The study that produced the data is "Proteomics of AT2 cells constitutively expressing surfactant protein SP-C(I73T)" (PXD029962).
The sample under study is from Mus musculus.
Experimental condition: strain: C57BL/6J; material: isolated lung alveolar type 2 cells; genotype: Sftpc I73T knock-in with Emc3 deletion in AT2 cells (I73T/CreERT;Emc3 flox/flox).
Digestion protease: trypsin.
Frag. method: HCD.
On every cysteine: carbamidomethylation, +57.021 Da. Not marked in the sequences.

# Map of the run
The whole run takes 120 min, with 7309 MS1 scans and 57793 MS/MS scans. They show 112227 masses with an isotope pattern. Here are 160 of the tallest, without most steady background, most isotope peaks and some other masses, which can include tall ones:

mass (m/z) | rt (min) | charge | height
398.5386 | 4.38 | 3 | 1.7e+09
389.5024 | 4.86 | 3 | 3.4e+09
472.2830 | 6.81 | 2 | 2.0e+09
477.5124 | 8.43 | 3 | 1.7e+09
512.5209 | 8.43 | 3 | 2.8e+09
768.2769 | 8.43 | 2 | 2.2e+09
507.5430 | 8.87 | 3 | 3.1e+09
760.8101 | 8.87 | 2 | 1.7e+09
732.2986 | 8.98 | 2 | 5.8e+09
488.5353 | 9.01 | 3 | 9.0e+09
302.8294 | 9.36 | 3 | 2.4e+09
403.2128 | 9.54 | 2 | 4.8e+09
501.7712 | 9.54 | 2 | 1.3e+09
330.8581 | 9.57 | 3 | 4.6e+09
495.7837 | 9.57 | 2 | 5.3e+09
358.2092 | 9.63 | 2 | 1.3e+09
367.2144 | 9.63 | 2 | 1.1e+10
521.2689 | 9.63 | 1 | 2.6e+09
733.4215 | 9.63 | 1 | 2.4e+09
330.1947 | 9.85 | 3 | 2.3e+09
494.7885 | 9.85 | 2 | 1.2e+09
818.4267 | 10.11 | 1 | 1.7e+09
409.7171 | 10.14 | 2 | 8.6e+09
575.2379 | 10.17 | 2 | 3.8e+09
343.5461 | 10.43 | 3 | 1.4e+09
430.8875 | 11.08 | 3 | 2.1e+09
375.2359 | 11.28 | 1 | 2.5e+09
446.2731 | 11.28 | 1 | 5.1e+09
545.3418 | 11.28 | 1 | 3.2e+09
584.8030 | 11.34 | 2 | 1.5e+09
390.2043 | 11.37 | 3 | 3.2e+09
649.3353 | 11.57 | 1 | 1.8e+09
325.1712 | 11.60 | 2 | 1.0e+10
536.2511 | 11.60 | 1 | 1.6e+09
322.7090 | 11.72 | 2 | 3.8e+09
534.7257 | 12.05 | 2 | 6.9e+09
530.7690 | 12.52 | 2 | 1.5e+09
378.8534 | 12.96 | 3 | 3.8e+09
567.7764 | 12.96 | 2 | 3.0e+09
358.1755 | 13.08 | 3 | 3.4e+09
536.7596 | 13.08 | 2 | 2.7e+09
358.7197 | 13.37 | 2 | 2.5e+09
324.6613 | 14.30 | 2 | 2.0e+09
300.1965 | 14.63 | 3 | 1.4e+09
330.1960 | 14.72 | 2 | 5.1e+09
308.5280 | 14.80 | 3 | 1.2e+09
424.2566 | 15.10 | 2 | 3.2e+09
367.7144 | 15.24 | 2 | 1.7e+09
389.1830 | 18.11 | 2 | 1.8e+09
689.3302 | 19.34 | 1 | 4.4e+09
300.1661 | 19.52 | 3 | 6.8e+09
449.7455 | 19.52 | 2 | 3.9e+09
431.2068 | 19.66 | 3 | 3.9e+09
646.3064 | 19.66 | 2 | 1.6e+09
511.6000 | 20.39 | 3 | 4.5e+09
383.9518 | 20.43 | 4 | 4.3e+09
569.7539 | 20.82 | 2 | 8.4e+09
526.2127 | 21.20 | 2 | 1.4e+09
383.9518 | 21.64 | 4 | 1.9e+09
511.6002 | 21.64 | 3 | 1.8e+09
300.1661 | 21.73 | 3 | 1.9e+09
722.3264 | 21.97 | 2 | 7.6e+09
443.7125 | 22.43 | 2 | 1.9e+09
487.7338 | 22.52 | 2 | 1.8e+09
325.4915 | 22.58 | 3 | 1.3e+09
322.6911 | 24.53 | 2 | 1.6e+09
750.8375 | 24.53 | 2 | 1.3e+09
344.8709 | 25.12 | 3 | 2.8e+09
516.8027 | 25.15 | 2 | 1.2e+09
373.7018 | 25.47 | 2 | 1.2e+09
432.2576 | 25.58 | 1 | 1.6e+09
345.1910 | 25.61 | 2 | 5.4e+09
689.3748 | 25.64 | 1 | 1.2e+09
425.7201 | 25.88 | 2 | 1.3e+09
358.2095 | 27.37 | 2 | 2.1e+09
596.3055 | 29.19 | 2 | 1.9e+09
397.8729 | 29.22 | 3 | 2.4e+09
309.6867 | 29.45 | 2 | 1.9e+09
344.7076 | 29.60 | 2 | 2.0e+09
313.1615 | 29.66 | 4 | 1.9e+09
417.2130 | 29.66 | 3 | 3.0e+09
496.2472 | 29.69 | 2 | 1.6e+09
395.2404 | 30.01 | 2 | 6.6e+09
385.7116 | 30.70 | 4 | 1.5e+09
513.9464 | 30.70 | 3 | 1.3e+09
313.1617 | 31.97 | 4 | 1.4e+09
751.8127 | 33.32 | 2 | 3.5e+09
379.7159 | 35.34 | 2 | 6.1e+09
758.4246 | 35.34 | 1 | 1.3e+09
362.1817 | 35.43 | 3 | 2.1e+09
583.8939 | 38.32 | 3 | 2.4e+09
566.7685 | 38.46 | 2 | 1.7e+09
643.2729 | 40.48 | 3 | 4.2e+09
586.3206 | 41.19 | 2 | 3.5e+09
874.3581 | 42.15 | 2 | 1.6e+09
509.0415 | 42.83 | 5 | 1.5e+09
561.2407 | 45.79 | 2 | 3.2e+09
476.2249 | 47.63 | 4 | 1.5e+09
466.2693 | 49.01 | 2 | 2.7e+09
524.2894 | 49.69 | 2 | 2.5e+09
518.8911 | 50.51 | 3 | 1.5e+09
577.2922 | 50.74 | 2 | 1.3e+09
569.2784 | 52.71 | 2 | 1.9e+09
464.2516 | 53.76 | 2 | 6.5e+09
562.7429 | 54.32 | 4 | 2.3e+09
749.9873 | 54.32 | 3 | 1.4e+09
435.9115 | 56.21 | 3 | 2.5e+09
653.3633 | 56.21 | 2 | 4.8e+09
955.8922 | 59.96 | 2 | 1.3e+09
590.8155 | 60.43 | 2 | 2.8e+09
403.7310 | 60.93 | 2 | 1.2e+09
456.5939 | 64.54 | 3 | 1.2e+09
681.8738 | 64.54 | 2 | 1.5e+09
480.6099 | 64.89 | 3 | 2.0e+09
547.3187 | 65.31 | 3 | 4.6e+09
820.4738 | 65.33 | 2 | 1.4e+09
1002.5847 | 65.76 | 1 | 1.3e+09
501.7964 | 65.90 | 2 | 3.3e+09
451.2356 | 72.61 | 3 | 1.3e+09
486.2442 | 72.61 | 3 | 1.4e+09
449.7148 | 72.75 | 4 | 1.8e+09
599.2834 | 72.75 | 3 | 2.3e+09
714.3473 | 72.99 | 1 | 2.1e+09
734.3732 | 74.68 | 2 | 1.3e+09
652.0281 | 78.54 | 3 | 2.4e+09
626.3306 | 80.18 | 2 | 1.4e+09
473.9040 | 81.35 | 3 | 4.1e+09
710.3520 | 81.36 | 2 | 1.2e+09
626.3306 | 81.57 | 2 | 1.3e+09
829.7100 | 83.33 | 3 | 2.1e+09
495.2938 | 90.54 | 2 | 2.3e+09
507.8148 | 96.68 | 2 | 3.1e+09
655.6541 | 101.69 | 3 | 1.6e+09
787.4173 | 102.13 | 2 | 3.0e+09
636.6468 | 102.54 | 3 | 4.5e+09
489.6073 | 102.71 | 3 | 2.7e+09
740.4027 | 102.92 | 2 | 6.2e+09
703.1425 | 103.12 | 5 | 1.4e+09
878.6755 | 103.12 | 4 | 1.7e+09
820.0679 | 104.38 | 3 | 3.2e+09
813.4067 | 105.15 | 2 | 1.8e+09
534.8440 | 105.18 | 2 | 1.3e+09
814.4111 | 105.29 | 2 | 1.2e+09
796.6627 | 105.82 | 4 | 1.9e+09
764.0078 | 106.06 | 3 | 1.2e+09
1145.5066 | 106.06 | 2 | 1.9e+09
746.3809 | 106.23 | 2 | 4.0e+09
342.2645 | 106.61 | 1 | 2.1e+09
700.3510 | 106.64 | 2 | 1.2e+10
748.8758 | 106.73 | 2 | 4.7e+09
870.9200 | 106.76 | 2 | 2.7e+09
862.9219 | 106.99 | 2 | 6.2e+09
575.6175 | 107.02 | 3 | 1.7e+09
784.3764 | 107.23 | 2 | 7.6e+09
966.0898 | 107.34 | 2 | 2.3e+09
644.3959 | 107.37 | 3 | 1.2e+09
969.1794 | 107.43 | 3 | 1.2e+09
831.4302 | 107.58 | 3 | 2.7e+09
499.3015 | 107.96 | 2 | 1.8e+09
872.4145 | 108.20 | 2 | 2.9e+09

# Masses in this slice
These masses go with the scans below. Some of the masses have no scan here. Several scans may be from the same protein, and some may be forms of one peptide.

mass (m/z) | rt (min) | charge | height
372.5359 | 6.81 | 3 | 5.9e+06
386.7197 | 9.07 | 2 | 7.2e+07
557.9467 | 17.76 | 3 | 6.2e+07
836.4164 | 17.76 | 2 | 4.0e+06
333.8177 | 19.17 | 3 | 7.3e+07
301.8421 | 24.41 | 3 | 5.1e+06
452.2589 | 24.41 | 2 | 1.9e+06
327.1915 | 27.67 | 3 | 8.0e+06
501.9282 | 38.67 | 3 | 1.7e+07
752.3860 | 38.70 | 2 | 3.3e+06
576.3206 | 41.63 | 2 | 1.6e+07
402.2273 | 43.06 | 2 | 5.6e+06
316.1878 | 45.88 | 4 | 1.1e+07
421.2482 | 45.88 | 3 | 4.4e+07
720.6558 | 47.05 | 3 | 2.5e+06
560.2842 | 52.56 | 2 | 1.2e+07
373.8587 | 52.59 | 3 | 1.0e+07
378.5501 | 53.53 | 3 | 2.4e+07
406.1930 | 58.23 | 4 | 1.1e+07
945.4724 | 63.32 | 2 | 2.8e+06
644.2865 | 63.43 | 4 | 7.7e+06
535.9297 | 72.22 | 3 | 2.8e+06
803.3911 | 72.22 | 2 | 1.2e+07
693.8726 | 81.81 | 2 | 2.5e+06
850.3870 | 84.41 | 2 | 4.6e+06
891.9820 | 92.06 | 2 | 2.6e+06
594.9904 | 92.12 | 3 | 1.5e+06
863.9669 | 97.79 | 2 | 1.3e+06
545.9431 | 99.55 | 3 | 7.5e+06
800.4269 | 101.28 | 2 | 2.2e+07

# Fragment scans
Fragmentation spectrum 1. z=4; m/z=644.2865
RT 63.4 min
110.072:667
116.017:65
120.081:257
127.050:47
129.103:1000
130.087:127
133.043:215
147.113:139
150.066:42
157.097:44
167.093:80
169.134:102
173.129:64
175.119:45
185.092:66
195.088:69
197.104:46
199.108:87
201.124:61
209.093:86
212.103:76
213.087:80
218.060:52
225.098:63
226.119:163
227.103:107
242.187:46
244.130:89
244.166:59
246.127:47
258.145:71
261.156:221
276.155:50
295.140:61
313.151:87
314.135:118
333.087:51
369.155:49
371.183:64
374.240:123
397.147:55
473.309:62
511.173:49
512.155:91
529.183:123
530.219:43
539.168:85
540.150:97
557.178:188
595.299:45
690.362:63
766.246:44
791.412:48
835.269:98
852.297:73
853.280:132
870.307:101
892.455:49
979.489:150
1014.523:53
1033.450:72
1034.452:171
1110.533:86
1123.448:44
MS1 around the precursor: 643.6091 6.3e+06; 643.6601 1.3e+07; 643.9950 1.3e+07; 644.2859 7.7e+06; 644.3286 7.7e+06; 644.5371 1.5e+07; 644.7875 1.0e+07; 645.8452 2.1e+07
Assignments: [(110.072, "imm. H"), (120.081, "imm. F"), (129.103, "y1-H2O"), (130.087, "y1-NH3"), (133.043, "a1"), (147.113, "y1"), (157.097, "VG internal"), (167.093, "GH-CO internal"), (185.092, "SP internal"), (195.088, "GH internal"), (197.104, "SH-CO internal"), (199.108, "PE-CO internal"), (209.093, "PE-H2O internal"), (218.060, "b2"), (225.098, "SH internal"), (227.103, "PE internal"), (244.130, "y2-NH3"), (261.156, "y2"), (314.135, "PES internal"), (333.087, "b3"), (374.240, "y3"), (397.147, "GDSH internal"), (473.309, "y4"), (529.183, "a5"), (539.168, "b5-H2O"), (557.178, "b5"), (595.299, "PVGFGH internal"), (690.362, "y6"), (791.412, "y7"), (852.297, "b8-H2O"), (870.307, "b8"), (892.455, "y8"), (979.489, "y9"), (1110.533, "y10"), (1123.448, "b11")]
Candidates, best first:
1. CGDSHPESPVGFGHMSTTGCVLNK [0.99]
Protein: Choline/ethanolaminephosphotransferase 1 (Cept1, Q8BGS7)

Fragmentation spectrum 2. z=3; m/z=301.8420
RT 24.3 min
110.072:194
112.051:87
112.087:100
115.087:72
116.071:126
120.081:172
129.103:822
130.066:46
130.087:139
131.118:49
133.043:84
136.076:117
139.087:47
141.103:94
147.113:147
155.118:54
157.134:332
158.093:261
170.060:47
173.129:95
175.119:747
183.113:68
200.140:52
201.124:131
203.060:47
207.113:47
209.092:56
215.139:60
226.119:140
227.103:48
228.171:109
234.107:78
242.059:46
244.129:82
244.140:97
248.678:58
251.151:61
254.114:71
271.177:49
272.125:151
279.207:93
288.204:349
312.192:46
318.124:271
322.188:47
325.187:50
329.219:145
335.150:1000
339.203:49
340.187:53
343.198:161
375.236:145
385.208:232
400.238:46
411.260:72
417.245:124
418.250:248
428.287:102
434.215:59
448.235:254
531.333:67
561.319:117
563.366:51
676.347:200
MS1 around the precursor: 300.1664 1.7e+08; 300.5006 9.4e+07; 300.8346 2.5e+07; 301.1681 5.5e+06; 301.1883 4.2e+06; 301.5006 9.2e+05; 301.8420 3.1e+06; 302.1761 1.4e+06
Assignments: [(112.087, "imm. R-NH3"), (133.043, "imm. C(cam)"), (158.093, "y1-NH3"), (175.119, "y1"), (226.119, "y5+++"), (228.171, "b2"), (318.124, "y2-NH3"), (325.187, "b3-H2O"), (335.150, "y2"), (343.198, "b3"), (448.235, "y3"), (561.319, "y4"), (676.347, "y5")]
Candidates, best first:
1. VKDILCR [0.99]
Protein: Protein FAM98B (Fam98b, Q80VD1)

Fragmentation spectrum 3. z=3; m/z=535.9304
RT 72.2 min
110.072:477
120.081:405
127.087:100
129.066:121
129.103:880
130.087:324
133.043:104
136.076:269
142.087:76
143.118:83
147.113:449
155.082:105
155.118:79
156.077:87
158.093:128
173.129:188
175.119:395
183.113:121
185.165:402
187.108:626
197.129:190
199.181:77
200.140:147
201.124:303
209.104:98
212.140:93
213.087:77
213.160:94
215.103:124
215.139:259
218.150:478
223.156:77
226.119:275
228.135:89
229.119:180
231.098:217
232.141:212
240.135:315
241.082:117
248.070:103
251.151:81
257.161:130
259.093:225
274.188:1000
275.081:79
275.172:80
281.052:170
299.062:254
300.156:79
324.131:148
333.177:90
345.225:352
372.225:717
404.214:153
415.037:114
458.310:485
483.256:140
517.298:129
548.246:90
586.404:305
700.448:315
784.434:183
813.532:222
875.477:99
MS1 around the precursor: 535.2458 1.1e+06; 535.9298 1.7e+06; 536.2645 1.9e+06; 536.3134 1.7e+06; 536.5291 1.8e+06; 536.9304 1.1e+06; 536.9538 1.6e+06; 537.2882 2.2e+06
Assignments: [(120.081, "imm. F"), (129.103, "y1-H2O"), (130.087, "y1-NH3"), (133.043, "imm. C(cam)"), (147.113, "y1"), (187.108, "a2"), (200.140, "y2-H2O"), (201.124, "y2-NH3"), (215.103, "b2"), (218.150, "y2"), (226.119, "PGA internal"), (257.161, "y3-H2O"), (275.172, "y3"), (372.225, "y4"), (483.256, "y5-NH3"), (784.434, "y8")]
Candidates, best first:
1. DVFSCNVGNLQPGAK [0.90]
Protein: von Willebrand factor A domain-containing protein 5A (Vwa5a, Q99KC8)

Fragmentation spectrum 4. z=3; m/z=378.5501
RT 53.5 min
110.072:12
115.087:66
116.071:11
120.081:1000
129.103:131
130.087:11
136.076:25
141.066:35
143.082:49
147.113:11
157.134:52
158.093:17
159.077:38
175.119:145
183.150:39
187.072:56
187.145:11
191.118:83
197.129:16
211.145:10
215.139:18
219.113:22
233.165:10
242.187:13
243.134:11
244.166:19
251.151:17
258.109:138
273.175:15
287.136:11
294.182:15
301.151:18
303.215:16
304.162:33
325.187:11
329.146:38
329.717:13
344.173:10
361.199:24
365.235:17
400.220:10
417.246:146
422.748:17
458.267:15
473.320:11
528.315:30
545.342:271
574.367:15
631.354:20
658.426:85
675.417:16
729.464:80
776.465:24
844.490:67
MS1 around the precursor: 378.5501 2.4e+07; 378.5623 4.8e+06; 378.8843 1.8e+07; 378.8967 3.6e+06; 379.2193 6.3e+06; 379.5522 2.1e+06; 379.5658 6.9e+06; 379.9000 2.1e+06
Assignments: [(115.087, "AA-CO internal"), (120.081, "imm. F"), (143.082, "AA internal"), (158.093, "y1-NH3"), (159.077, "AD-CO internal"), (175.119, "y1"), (187.072, "AD internal"), (191.118, "a2"), (215.139, "LE-CO internal"), (219.113, "b2"), (242.187, "IK internal"), (243.134, "LE internal"), (258.109, "AAD internal"), (273.175, "y4++"), (287.136, "y2-NH3"), (304.162, "y2"), (329.146, "AADA internal"), (329.717, "y5++"), (365.235, "y6++"), (400.220, "y3-NH3"), (417.246, "y3"), (422.748, "y7++"), (458.267, "y8++"), (528.315, "y4-NH3"), (545.342, "y4"), (658.426, "y5"), (729.464, "y6"), (844.490, "y7")]
Candidates, best first:
1. FAADAIKLER [0.99]
Protein: Transaldolase (Taldo1, Q93092)

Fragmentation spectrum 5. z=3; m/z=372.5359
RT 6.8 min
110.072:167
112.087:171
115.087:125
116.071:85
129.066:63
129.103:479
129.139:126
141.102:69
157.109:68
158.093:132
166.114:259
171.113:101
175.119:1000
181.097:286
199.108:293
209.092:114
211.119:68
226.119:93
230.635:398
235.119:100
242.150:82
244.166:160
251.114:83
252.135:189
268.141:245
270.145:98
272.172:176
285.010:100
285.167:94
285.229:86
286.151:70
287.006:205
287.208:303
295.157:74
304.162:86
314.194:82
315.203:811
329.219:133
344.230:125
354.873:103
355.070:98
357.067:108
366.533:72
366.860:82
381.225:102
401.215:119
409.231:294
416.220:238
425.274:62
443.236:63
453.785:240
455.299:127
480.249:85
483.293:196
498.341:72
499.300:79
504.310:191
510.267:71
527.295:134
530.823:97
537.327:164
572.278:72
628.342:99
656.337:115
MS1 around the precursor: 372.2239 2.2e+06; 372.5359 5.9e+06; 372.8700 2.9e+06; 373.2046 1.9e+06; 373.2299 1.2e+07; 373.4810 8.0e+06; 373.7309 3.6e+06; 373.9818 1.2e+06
Assignments: [(112.087, "imm. R-NH3"), (157.109, "y1-H2O"), (158.093, "y1-NH3"), (166.114, "y2++"), (175.119, "y1"), (230.635, "y3++"), (268.141, "b2-NH3"), (285.167, "b2"), (286.151, "y4-H2O++"), (295.157, "y4++"), (314.194, "y2-NH3"), (366.533, "prec-H2O+++"), (366.860, "prec-NH3+++"), (381.225, "b3-NH3"), (416.220, "y6++"), (443.236, "y3-NH3"), (499.300, "a4"), (510.267, "b4-NH3"), (527.295, "b4"), (572.278, "y4-NH3"), (628.342, "a5"), (656.337, "b5")]
Candidates, best first:
1. QRLEEERR [0.99]
Protein: Drebrin-like protein (Dbnl, Q62418)

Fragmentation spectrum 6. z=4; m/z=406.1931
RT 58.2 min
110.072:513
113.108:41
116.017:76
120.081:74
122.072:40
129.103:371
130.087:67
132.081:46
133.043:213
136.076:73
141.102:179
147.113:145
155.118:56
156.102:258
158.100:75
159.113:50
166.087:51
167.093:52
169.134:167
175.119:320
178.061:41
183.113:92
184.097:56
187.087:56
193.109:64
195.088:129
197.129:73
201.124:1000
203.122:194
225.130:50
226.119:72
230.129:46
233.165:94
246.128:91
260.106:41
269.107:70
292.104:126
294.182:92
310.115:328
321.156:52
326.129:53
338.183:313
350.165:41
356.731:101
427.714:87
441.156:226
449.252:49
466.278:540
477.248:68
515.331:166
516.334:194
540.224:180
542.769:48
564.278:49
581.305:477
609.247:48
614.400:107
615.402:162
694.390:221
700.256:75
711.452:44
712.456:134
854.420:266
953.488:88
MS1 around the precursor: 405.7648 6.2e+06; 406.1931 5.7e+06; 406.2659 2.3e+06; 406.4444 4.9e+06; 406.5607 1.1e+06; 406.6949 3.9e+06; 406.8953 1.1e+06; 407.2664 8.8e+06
Assignments: [(110.072, "imm. H"), (133.043, "imm. C(cam)"), (136.076, "imm. Y"), (167.093, "GH-CO internal"), (175.119, "y1"), (195.088, "GH internal"), (201.124, "a2"), (225.130, "y3-NH3++"), (260.106, "VC internal"), (269.107, "HM internal"), (310.115, "DGH internal"), (321.156, "y2-NH3"), (326.129, "GHM internal"), (338.183, "y2"), (427.714, "y6++"), (441.156, "DGHM internal"), (449.252, "y3-NH3"), (466.278, "y3"), (477.248, "y7++"), (542.769, "y8++"), (564.278, "y4-NH3"), (581.305, "y4"), (694.390, "y5"), (854.420, "y6"), (953.488, "y7")]
Candidates, best first:
1. DIDGHMVCLDKYR [0.99]
Protein: Phospholipid hydroperoxide glutathione peroxidase GPX4 (Gpx4, O70325)

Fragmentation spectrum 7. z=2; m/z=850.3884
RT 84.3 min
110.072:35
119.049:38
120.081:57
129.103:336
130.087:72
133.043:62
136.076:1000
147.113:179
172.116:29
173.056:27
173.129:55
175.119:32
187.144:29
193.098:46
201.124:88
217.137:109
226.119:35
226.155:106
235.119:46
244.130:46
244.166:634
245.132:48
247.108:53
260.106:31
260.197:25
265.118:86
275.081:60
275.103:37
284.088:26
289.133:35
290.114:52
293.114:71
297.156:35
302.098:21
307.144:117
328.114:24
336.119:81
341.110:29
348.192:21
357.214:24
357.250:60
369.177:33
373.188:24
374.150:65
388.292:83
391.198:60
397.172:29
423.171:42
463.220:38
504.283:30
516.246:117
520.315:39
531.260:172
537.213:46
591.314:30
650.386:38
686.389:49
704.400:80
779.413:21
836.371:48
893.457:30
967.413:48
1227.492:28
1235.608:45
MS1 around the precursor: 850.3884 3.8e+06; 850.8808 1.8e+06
Assignments: [(129.103, "y1-H2O"), (130.087, "y1-NH3"), (133.043, "imm. C(cam)"), (136.076, "imm. Y"), (147.113, "y1"), (173.056, "b2"), (226.155, "y2-H2O"), (244.166, "y2"), (260.106, "CV internal"), (265.118, "YE-CO internal"), (275.081, "NC internal"), (275.103, "YE-H2O internal"), (284.088, "EGD-H2O internal"), (293.114, "YE internal"), (302.098, "EGD internal"), (336.119, "b3"), (357.250, "y3"), (374.150, "NCV internal"), (423.171, "CVY internal"), (520.315, "y4"), (537.213, "NCVY internal"), (779.413, "y6"), (893.457, "y7"), (1235.608, "y11")]
Candidates, best first:
1. DGYEGDGLNCVYIPK [0.99]
Protein: Nephronectin (Npnt, Q91V88)

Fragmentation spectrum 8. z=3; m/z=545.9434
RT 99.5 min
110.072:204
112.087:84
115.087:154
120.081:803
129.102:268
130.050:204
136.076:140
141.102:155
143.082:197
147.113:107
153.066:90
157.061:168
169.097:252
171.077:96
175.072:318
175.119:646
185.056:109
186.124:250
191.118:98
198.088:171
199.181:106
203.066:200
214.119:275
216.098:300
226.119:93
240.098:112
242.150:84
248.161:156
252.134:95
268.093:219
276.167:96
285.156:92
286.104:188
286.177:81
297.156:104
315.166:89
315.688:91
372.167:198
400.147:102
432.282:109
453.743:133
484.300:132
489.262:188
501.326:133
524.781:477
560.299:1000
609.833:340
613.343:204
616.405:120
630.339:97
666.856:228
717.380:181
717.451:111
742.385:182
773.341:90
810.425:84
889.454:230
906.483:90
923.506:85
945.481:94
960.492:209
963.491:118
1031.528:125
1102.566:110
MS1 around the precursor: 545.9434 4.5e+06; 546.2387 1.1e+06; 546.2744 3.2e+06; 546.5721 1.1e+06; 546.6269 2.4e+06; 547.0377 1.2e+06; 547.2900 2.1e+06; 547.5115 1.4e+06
Assignments: [(112.087, "imm. R-NH3"), (115.087, "AA-CO internal"), (120.081, "imm. F"), (143.082, "AA internal"), (175.072, "a2"), (175.119, "y1"), (185.056, "b2-H2O"), (186.124, "NV-CO internal"), (198.088, "TN-H2O internal"), (203.066, "b2"), (214.119, "NV internal"), (216.098, "TN internal"), (242.150, "VAA internal"), (285.156, "NVA internal"), (286.104, "b3-H2O"), (297.156, "TNV-H2O internal"), (315.166, "TNV internal"), (315.688, "y5++"), (400.147, "b4-H2O"), (453.743, "y7++"), (484.300, "y4-NH3"), (489.262, "y8++"), (501.326, "y4"), (524.781, "y9++"), (560.299, "y10++"), (609.833, "y11++"), (613.343, "y5-NH3"), (666.856, "y12++"), (717.380, "y13++"), (742.385, "y6-NH3"), (889.454, "y7-NH3"), (906.483, "y7"), (960.492, "y8-NH3"), (1031.528, "y9-NH3"), (1102.566, "y10-NH3")]
Candidates, best first:
1. DSTNVAAAFEEAVRR [0.99]
Protein: Ras-related protein Rab-9A (Rab9a, Q9R0M6)

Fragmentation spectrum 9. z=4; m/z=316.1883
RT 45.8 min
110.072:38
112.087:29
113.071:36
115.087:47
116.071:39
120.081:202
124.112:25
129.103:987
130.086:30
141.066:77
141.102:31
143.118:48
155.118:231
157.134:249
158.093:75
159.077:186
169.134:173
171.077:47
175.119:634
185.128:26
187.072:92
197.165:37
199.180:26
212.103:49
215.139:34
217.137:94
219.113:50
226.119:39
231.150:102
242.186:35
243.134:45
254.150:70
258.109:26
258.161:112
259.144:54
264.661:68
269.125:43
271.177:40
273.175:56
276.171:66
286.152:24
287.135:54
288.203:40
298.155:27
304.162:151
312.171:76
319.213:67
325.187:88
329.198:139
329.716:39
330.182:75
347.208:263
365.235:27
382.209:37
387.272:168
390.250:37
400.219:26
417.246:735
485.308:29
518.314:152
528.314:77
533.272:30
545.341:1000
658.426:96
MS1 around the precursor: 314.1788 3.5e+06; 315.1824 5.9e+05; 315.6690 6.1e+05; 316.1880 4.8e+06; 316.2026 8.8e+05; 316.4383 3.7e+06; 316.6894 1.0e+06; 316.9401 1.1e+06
Relative to scan 4, the neutral mass is about 128.10 Da heavier. The peaks in common include that scan's y1, y2, y3, y4, y4++, y5, y5++ and y6++. Moved by the same mass: scan 4's b2 to 347.208 (b3 here).
Assignments: [(112.087, "imm. R-NH3"), (120.081, "imm. F"), (157.134, "AI-CO internal"), (158.093, "y1-NH3"), (159.077, "AD-CO internal"), (175.119, "y1"), (185.128, "AI internal"), (187.072, "AD internal"), (215.139, "LE-CO internal"), (219.113, "FA internal"), (242.186, "IK internal"), (243.134, "LE internal"), (258.109, "AAD internal"), (258.161, "b2-H2O"), (259.144, "b2-NH3"), (264.661, "y4-NH3++"), (273.175, "y4++"), (276.171, "b2"), (286.152, "y2-H2O"), (287.135, "y2-NH3"), (304.162, "y2"), (319.213, "a3"), (329.198, "b3-H2O"), (329.716, "y5++"), (330.182, "b3-NH3"), (347.208, "b3"), (365.235, "y6++"), (400.219, "y3-NH3"), (417.246, "y3"), (528.314, "y4-NH3"), (533.272, "b5"), (545.341, "y4"), (658.426, "y5")]
Candidates, best first:
1. KFAADAIKLER [0.99]
Protein: Transaldolase (Taldo1, Q93092)

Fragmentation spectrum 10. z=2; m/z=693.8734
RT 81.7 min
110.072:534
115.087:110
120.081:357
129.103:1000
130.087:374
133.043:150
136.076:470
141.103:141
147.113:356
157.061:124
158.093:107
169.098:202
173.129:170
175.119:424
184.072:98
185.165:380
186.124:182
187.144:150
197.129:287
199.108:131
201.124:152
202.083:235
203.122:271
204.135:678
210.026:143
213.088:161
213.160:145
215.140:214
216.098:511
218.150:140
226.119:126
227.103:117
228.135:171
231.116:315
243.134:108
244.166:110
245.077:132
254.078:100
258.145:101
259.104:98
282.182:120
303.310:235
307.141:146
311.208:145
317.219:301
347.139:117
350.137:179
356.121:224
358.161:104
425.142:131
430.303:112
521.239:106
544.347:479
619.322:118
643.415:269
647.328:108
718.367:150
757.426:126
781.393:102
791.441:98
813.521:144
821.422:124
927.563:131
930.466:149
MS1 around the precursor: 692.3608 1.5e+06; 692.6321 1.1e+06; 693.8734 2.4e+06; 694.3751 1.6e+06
Assignments: [(129.103, "y1-H2O"), (130.087, "y1-NH3"), (147.113, "y1"), (184.072, "b3-H2O"), (186.124, "y2-H2O"), (202.083, "b3"), (204.135, "y2"), (228.135, "GGL internal"), (259.104, "b4"), (317.219, "y3"), (356.121, "b5-NH3"), (430.303, "y4"), (544.347, "y6"), (643.415, "y7"), (813.521, "y9"), (927.563, "y10")]
Candidates, best first:
1. SGGGNSNGLVGGLLGK [0.99]
Protein: BPI fold-containing family A member 1 (Bpifa1, P97361)

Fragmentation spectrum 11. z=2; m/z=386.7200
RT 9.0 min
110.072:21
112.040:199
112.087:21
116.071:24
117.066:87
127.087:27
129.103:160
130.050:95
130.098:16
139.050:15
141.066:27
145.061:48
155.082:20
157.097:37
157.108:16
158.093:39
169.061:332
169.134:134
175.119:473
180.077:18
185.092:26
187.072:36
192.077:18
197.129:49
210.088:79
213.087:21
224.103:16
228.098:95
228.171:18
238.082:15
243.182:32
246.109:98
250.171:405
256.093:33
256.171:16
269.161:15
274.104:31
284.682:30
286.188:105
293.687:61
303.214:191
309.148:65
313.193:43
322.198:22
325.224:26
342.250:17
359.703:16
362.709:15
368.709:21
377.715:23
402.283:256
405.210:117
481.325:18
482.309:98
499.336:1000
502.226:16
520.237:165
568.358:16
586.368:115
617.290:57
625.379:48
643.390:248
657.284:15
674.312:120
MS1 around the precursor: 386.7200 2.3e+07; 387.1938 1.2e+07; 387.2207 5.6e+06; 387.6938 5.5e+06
Assignments: [(112.087, "imm. R-NH3"), (117.066, "GS-CO internal"), (130.050, "b1"), (145.061, "GS internal"), (157.097, "SP-CO internal"), (157.108, "y1-H2O"), (158.093, "y1-NH3"), (169.061, "b2-H2O"), (169.134, "PV-CO internal"), (175.119, "y1"), (185.092, "SP internal"), (187.072, "b2"), (197.129, "PV internal"), (228.171, "VK internal"), (246.109, "a3"), (250.171, "y4++"), (256.093, "b3-H2O"), (274.104, "b3"), (284.682, "y5-H2O++"), (286.188, "y2-NH3"), (293.687, "y5++"), (303.214, "y2"), (313.193, "y6-H2O++"), (322.198, "y6++"), (325.224, "PVK internal"), (377.715, "prec-H2O++"), (402.283, "y3"), (481.325, "y4-H2O"), (482.309, "y4-NH3"), (499.336, "y4"), (568.358, "y5-H2O"), (586.368, "y5"), (625.379, "y6-H2O"), (643.390, "y6")]
Candidates, best first:
1. (ac)-SGSPVKR [0.99]
Protein: Transaldolase (Taldo1, Q93092)

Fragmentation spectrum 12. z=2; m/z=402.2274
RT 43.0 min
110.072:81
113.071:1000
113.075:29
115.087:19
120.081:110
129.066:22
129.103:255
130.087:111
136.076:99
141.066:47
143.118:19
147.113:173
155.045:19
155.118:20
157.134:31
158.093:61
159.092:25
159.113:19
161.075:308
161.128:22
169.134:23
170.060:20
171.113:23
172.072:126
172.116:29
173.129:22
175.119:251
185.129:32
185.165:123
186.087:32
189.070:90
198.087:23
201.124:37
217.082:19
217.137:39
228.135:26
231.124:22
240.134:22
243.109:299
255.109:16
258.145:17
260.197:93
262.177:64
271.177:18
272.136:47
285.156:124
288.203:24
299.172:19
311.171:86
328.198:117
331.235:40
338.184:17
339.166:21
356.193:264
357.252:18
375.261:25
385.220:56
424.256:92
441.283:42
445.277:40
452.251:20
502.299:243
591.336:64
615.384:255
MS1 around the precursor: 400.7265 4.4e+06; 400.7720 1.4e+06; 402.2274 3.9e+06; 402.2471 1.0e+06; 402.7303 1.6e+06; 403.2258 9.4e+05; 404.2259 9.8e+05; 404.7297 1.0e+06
Assignments: [(129.103, "y1-H2O"), (130.087, "y1-NH3"), (147.113, "y1"), (161.075, "a2"), (189.070, "b2"), (243.109, "GNA internal"), (260.197, "y2"), (285.156, "LGN internal"), (299.172, "NAI internal"), (331.235, "y3"), (356.193, "LGNA internal"), (445.277, "y4"), (502.299, "y5"), (615.384, "y6")]
Candidates, best first:
1. GMLGNAIK [0.99]
Protein: Phospholipid hydroperoxide glutathione peroxidase GPX4 (Gpx4, O70325)

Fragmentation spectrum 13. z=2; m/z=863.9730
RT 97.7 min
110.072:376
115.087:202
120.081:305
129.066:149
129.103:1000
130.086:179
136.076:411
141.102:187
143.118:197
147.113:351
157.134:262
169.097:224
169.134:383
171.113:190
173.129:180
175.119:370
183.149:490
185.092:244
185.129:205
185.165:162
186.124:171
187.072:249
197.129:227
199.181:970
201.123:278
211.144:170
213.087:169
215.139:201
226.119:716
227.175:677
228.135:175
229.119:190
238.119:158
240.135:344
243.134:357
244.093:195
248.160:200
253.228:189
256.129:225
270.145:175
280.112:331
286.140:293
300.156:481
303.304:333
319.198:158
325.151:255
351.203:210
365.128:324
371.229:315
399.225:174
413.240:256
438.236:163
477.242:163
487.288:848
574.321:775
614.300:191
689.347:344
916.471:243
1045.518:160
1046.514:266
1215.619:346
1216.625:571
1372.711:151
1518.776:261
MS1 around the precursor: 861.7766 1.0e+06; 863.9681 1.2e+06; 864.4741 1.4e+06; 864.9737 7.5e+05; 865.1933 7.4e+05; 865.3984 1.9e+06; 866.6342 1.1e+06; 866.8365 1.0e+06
Assignments: [(129.103, "y1-H2O"), (130.086, "y1-NH3"), (147.113, "y1"), (199.181, "a2"), (227.175, "b2"), (238.119, "SPA-H2O internal"), (240.135, "PAA internal"), (248.160, "y2"), (256.129, "SPA internal"), (286.140, "EGV internal"), (300.156, "LEG internal"), (319.198, "y3"), (399.225, "LEGV internal"), (413.240, "b4"), (487.288, "y5"), (574.321, "y6"), (689.347, "y7"), (916.471, "y9"), (1045.518, "y10"), (1215.619, "y12")]
Candidates, best first:
1. LLEGVGLENLDSPAATK [0.90]
Protein: DnaJ heat shock protein family (Hsp40) member C13 (Dnajc13, D4AFX7)

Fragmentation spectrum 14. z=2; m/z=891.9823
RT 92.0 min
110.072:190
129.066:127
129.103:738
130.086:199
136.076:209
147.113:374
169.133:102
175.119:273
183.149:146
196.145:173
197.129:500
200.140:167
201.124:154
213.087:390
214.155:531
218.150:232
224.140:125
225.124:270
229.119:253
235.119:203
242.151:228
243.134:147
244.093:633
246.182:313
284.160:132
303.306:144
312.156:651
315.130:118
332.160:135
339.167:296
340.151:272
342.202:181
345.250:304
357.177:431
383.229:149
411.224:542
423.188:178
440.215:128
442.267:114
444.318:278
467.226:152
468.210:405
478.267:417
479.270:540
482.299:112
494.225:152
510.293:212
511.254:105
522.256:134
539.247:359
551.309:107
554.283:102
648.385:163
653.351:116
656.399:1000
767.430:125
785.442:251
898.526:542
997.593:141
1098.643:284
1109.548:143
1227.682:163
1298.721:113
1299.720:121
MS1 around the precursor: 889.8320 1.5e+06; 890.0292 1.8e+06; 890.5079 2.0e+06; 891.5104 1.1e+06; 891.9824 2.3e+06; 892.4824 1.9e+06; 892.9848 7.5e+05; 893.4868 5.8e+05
Assignments: [(129.103, "y1-H2O"), (130.086, "y1-NH3"), (147.113, "y1"), (201.124, "TV internal"), (213.087, "PD internal"), (214.155, "a2"), (224.140, "b2-H2O"), (225.124, "b2-NH3"), (229.119, "LD internal"), (242.151, "b2"), (243.134, "LE internal"), (244.093, "DQ internal"), (246.182, "y2"), (312.156, "PDV internal"), (315.130, "DQA internal"), (339.167, "b3-H2O"), (340.151, "b3-NH3"), (342.202, "VLE internal"), (345.250, "y3"), (357.177, "b3"), (411.224, "PDVV internal"), (444.318, "y4"), (467.226, "b4-H2O"), (468.210, "b4-NH3"), (510.293, "PDVVV internal"), (539.247, "b5-NH3"), (656.399, "y6"), (767.430, "y7-H2O"), (785.442, "y7"), (898.526, "y8"), (997.593, "y9"), (1098.643, "y10"), (1109.548, "b10-H2O"), (1227.682, "y11"), (1298.721, "y12"), (1299.720, "y12 iso1")]
Candidates, best first:
1. QLDQAETVLEPDVVVK [0.99]
Protein: Selenoprotein S (Selenos, Q9BCZ4)

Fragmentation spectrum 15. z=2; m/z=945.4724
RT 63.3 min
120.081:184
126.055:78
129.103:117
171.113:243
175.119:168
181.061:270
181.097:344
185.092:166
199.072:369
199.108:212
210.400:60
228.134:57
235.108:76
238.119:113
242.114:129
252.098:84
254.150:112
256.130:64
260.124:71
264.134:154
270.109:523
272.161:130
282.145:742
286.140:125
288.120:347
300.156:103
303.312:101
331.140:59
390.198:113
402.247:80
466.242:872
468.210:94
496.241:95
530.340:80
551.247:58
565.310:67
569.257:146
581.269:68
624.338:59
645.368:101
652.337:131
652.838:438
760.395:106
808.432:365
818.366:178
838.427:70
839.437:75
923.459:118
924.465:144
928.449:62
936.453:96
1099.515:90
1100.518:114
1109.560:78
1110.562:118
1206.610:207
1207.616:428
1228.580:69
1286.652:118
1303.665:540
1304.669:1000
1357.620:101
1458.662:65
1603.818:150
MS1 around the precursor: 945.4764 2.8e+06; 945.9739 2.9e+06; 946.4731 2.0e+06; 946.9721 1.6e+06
Assignments: [(120.081, "imm. F"), (175.119, "y1"), (199.072, "b2-H2O"), (238.119, "SAP-H2O internal"), (256.130, "SAP internal"), (260.124, "a3"), (264.134, "PPS-H2O internal"), (270.109, "b3-H2O"), (282.145, "PPS internal"), (288.120, "b3"), (300.156, "PTT internal"), (466.242, "y4"), (468.210, "b5-H2O"), (496.241, "PPSVD internal"), (569.257, "b6-H2O"), (581.269, "y5"), (624.338, "PPSVDK internal"), (652.337, "y12++"), (808.432, "y7"), (923.459, "y8"), (936.453, "prec-H2O++"), (1109.560, "y10"), (1206.610, "y11"), (1303.665, "y12")]
Candidates, best first:
1. (ac)-SSAPTTPPSVDKVDGFSR [0.99]
Protein: Serine/threonine-protein phosphatase 2A 56 kDa regulatory subunit epsilon isoform (Ppp2r5e, Q61151)

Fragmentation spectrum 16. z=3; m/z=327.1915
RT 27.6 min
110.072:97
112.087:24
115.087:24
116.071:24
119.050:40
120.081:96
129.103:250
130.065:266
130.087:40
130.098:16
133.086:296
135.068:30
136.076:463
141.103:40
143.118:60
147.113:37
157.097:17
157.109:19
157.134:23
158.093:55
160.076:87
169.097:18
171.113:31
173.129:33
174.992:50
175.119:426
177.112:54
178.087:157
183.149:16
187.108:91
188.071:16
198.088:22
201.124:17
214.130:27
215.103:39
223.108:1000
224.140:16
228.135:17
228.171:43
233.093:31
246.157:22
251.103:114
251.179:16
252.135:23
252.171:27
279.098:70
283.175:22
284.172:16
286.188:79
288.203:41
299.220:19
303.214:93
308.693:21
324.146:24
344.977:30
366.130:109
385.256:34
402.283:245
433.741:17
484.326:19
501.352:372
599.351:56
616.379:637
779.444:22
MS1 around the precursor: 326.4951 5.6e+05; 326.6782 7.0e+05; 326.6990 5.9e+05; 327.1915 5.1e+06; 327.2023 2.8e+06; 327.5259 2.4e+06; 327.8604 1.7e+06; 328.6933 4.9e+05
Assignments: [(112.087, "imm. R-NH3"), (136.076, "imm. Y"), (157.109, "y1-H2O"), (158.093, "y1-NH3"), (173.129, "a2"), (175.119, "y1"), (187.108, "DV-CO internal"), (201.124, "b2"), (215.103, "DV internal"), (223.108, "SY-CO internal"), (228.171, "VK internal"), (233.093, "SY-H2O internal"), (251.103, "SY internal"), (251.179, "y4++"), (279.098, "YD internal"), (286.188, "y2-NH3"), (303.214, "y2"), (308.693, "y5++"), (366.130, "SYD internal"), (385.256, "y3-NH3"), (402.283, "y3"), (433.741, "y7++"), (484.326, "y4-NH3"), (501.352, "y4"), (599.351, "y5-NH3"), (616.379, "y5"), (779.444, "y6")]
Candidates, best first:
1. ISYDVVKR [0.99]
Protein: Coatomer subunit gamma-2 (Copg2, Q9QXK3)

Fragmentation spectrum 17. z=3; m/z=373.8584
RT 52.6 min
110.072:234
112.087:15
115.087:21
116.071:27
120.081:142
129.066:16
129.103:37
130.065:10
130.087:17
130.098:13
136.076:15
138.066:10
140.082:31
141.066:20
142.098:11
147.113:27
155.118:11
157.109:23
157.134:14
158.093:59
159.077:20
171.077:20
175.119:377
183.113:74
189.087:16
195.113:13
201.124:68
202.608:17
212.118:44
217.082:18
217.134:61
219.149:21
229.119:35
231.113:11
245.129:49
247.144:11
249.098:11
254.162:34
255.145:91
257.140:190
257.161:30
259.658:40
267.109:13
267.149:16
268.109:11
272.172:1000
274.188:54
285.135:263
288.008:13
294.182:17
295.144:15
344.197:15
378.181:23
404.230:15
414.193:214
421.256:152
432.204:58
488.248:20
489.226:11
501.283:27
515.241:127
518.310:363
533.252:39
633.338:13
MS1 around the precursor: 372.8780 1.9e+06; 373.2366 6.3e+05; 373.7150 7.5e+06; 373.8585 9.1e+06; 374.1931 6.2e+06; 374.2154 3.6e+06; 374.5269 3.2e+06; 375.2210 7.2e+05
Assignments: [(110.072, "imm. H"), (112.087, "imm. R-NH3"), (120.081, "imm. F"), (157.109, "y1-H2O"), (158.093, "y1-NH3"), (175.119, "y1"), (183.113, "TV-H2O internal"), (189.087, "TD-CO internal"), (201.124, "TV internal"), (217.082, "TD internal"), (254.162, "y2-H2O"), (255.145, "y2-NH3"), (257.140, "a2"), (267.149, "FF-CO internal"), (272.172, "y2"), (285.135, "b2"), (295.144, "FF internal"), (414.193, "b3-H2O"), (432.204, "b3"), (488.248, "y4"), (515.241, "b4-H2O"), (533.252, "b4")]
Candidates, best first:
1. HFFTVTDPR [0.99]
Protein: Sideroflexin-3 (Sfxn3, Q91V61) (or a close relative)

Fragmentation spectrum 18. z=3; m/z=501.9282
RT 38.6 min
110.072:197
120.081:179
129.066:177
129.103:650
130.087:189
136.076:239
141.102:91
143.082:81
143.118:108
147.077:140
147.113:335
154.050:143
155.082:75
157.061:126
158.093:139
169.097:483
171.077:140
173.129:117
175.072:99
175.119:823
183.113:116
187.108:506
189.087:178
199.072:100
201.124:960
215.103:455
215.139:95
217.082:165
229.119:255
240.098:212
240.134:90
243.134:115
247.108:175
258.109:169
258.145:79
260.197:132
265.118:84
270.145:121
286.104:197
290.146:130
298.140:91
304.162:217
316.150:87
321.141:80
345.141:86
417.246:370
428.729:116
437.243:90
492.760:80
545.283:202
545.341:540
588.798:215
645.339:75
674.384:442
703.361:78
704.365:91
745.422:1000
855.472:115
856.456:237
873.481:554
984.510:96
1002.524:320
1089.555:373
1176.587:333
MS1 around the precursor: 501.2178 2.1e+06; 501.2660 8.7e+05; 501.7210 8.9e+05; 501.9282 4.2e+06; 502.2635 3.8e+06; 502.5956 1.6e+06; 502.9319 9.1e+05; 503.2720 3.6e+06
Assignments: [(147.077, "SS-CO internal"), (157.061, "SS-H2O internal"), (158.093, "y1-NH3"), (173.129, "LS-CO internal"), (175.072, "SS internal"), (175.119, "y1"), (183.113, "LS-H2O internal"), (187.108, "a2"), (189.087, "SE-CO internal"), (199.072, "SE-H2O internal"), (201.124, "LS internal"), (215.103, "b2"), (215.139, "LE-CO internal"), (217.082, "SE internal"), (229.119, "DL internal"), (240.098, "EQ-H2O internal"), (240.134, "EK-H2O internal"), (243.134, "LE internal"), (258.109, "EQ internal"), (258.145, "EK internal"), (298.140, "DLS-H2O internal"), (304.162, "y2"), (316.150, "DLS internal"), (345.141, "SEQ internal"), (417.246, "y3"), (428.729, "y7-NH3++"), (437.243, "y7++"), (492.760, "y8-H2O++"), (545.283, "y9++"), (545.341, "y4"), (588.798, "y10++"), (645.339, "y11++"), (674.384, "y5"), (745.422, "y6"), (855.472, "y7-H2O"), (856.456, "y7-NH3"), (873.481, "y7"), (984.510, "y8-H2O"), (1002.524, "y8"), (1089.555, "y9"), (1176.587, "y10")]
Candidates, best first:
1. VDLSSEQAEKLER [0.99]
Protein: Protein FAM98B (Fam98b, Q80VD1)

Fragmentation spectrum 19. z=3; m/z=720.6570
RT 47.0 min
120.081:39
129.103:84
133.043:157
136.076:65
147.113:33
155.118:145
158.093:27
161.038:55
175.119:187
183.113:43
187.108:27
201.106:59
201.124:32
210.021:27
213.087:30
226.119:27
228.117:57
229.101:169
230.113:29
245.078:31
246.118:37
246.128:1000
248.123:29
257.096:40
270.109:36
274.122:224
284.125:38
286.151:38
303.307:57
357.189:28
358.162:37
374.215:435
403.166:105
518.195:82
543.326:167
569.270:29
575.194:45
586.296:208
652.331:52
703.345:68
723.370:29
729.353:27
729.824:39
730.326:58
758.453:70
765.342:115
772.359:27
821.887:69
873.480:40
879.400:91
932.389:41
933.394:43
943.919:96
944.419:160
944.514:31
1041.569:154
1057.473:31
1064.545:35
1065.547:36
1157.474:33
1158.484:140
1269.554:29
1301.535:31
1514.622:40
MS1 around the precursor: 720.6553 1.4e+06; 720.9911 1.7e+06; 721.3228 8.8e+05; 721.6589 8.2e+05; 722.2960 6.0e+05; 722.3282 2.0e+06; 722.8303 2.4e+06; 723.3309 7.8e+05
Assignments: [(133.043, "a1"), (158.093, "y1-NH3"), (175.119, "y1"), (213.087, "PD internal"), (245.078, "ED internal"), (246.128, "a2"), (274.122, "b2"), (284.125, "GEP internal"), (286.151, "y2-NH3"), (357.189, "y3-NH3"), (358.162, "LED internal"), (374.215, "y3"), (403.166, "b3"), (518.195, "b4"), (569.270, "y5-NH3"), (586.296, "y5"), (729.824, "y13++"), (730.326, "y13++ iso1"), (765.342, "y14++"), (772.359, "y7"), (821.887, "y15++"), (879.400, "y16++"), (932.389, "y8"), (933.394, "y8 iso1"), (943.919, "y17++"), (944.419, "y17++ iso1"), (1158.484, "y10")]
Candidates, best first:
1. CLEDLASGRPECGEPDAQR [0.99]
Protein: Nuclear pore complex protein Nup85 (Nup85, Q8R480)

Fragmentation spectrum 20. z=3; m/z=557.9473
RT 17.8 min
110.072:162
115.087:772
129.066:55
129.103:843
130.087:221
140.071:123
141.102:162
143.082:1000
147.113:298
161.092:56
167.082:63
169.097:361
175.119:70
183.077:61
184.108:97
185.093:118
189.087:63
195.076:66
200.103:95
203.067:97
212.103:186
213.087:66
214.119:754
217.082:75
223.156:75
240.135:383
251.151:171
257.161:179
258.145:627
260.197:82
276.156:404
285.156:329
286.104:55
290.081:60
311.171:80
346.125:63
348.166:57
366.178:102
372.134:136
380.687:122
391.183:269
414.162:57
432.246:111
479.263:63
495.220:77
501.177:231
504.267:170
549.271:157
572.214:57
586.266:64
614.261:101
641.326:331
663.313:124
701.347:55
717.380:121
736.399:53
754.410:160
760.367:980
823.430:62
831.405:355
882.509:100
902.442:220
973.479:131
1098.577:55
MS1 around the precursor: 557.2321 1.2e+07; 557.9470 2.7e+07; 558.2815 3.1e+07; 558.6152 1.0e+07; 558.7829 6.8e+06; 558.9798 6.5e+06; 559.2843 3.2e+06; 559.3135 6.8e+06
Assignments: [(110.072, "imm. H"), (115.087, "a2"), (129.103, "y1-H2O"), (130.087, "y1-NH3"), (143.082, "b2"), (147.113, "y1"), (258.145, "y2-H2O"), (276.156, "y2"), (366.178, "HLD internal"), (391.183, "y3"), (479.263, "IHLD internal"), (495.220, "HLDE internal"), (504.267, "y4"), (641.326, "y5"), (701.347, "y12++"), (736.399, "y6-H2O"), (754.410, "y6"), (882.509, "y7"), (1098.577, "y9")]
Candidates, best first:
1. AAQTSDSEKIHLDEK [0.99]
Protein: Transaldolase (Taldo1, Q93092)

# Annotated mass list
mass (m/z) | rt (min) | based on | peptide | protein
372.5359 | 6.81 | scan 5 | QRLEEERR | Dbnl
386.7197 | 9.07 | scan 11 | (ac)-SGSPVKR | Taldo1
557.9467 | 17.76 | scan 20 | AAQTSDSEKIHLDEK | Taldo1
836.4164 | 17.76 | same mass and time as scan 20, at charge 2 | AAQTSDSEKIHLDEK | Taldo1
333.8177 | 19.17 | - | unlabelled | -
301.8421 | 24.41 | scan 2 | VKDILCR | Fam98b
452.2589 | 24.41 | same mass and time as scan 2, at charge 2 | VKDILCR | Fam98b
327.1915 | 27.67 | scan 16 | ISYDVVKR | Copg2
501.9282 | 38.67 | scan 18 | VDLSSEQAEKLER | Fam98b
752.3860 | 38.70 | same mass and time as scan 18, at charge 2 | VDLSSEQAEKLER | Fam98b
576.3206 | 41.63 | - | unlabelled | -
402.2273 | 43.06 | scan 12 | GMLGNAIK | Gpx4
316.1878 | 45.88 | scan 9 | KFAADAIKLER | Taldo1
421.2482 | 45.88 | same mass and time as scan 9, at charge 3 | KFAADAIKLER | Taldo1
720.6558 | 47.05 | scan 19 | CLEDLASGRPECGEPDAQR | Nup85
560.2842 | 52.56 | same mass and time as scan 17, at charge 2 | HFFTVTDPR | Sfxn3 (or a close relative)
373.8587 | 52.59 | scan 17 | HFFTVTDPR | Sfxn3 (or a close relative)
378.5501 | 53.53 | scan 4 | FAADAIKLER | Taldo1
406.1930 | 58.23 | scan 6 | DIDGHMVCLDKYR | Gpx4
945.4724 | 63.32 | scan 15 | (ac)-SSAPTTPPSVDKVDGFSR | Ppp2r5e
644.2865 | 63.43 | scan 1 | CGDSHPESPVGFGHMSTTGCVLNK | Cept1
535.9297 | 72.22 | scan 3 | DVFSCNVGNLQPGAK | Vwa5a
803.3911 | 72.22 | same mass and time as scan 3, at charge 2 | DVFSCNVGNLQPGAK | Vwa5a
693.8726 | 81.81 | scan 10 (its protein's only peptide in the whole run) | SGGGNSNGLVGGLLGK | Bpifa1 (rests on one peptide)
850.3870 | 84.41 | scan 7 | DGYEGDGLNCVYIPK | Npnt
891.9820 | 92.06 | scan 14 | QLDQAETVLEPDVVVK | Selenos
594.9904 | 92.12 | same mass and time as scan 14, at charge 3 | QLDQAETVLEPDVVVK | Selenos
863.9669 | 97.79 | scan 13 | LLEGVGLENLDSPAATK | Dnajc13
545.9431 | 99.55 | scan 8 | DSTNVAAAFEEAVRR | Rab9a
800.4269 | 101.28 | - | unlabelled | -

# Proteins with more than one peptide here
- Scans 2 and 18: 2 peptides of Protein FAM98B (Fam98b, Q80VD1). These scans cover residues 178-184 and 197-209 of its 429 residues.
- Scans 4, 9, 11 and 20: 4 peptides of Transaldolase (Taldo1, Q93092). These scans cover residues 2-8, 278-292 and 314-324 of its 337 residues.
- Scans 6 and 12: 2 peptides of Phospholipid hydroperoxide glutathione peroxidase GPX4 (Gpx4, O70325). These scans cover residues 48-60 and 155-162 of its 197 residues.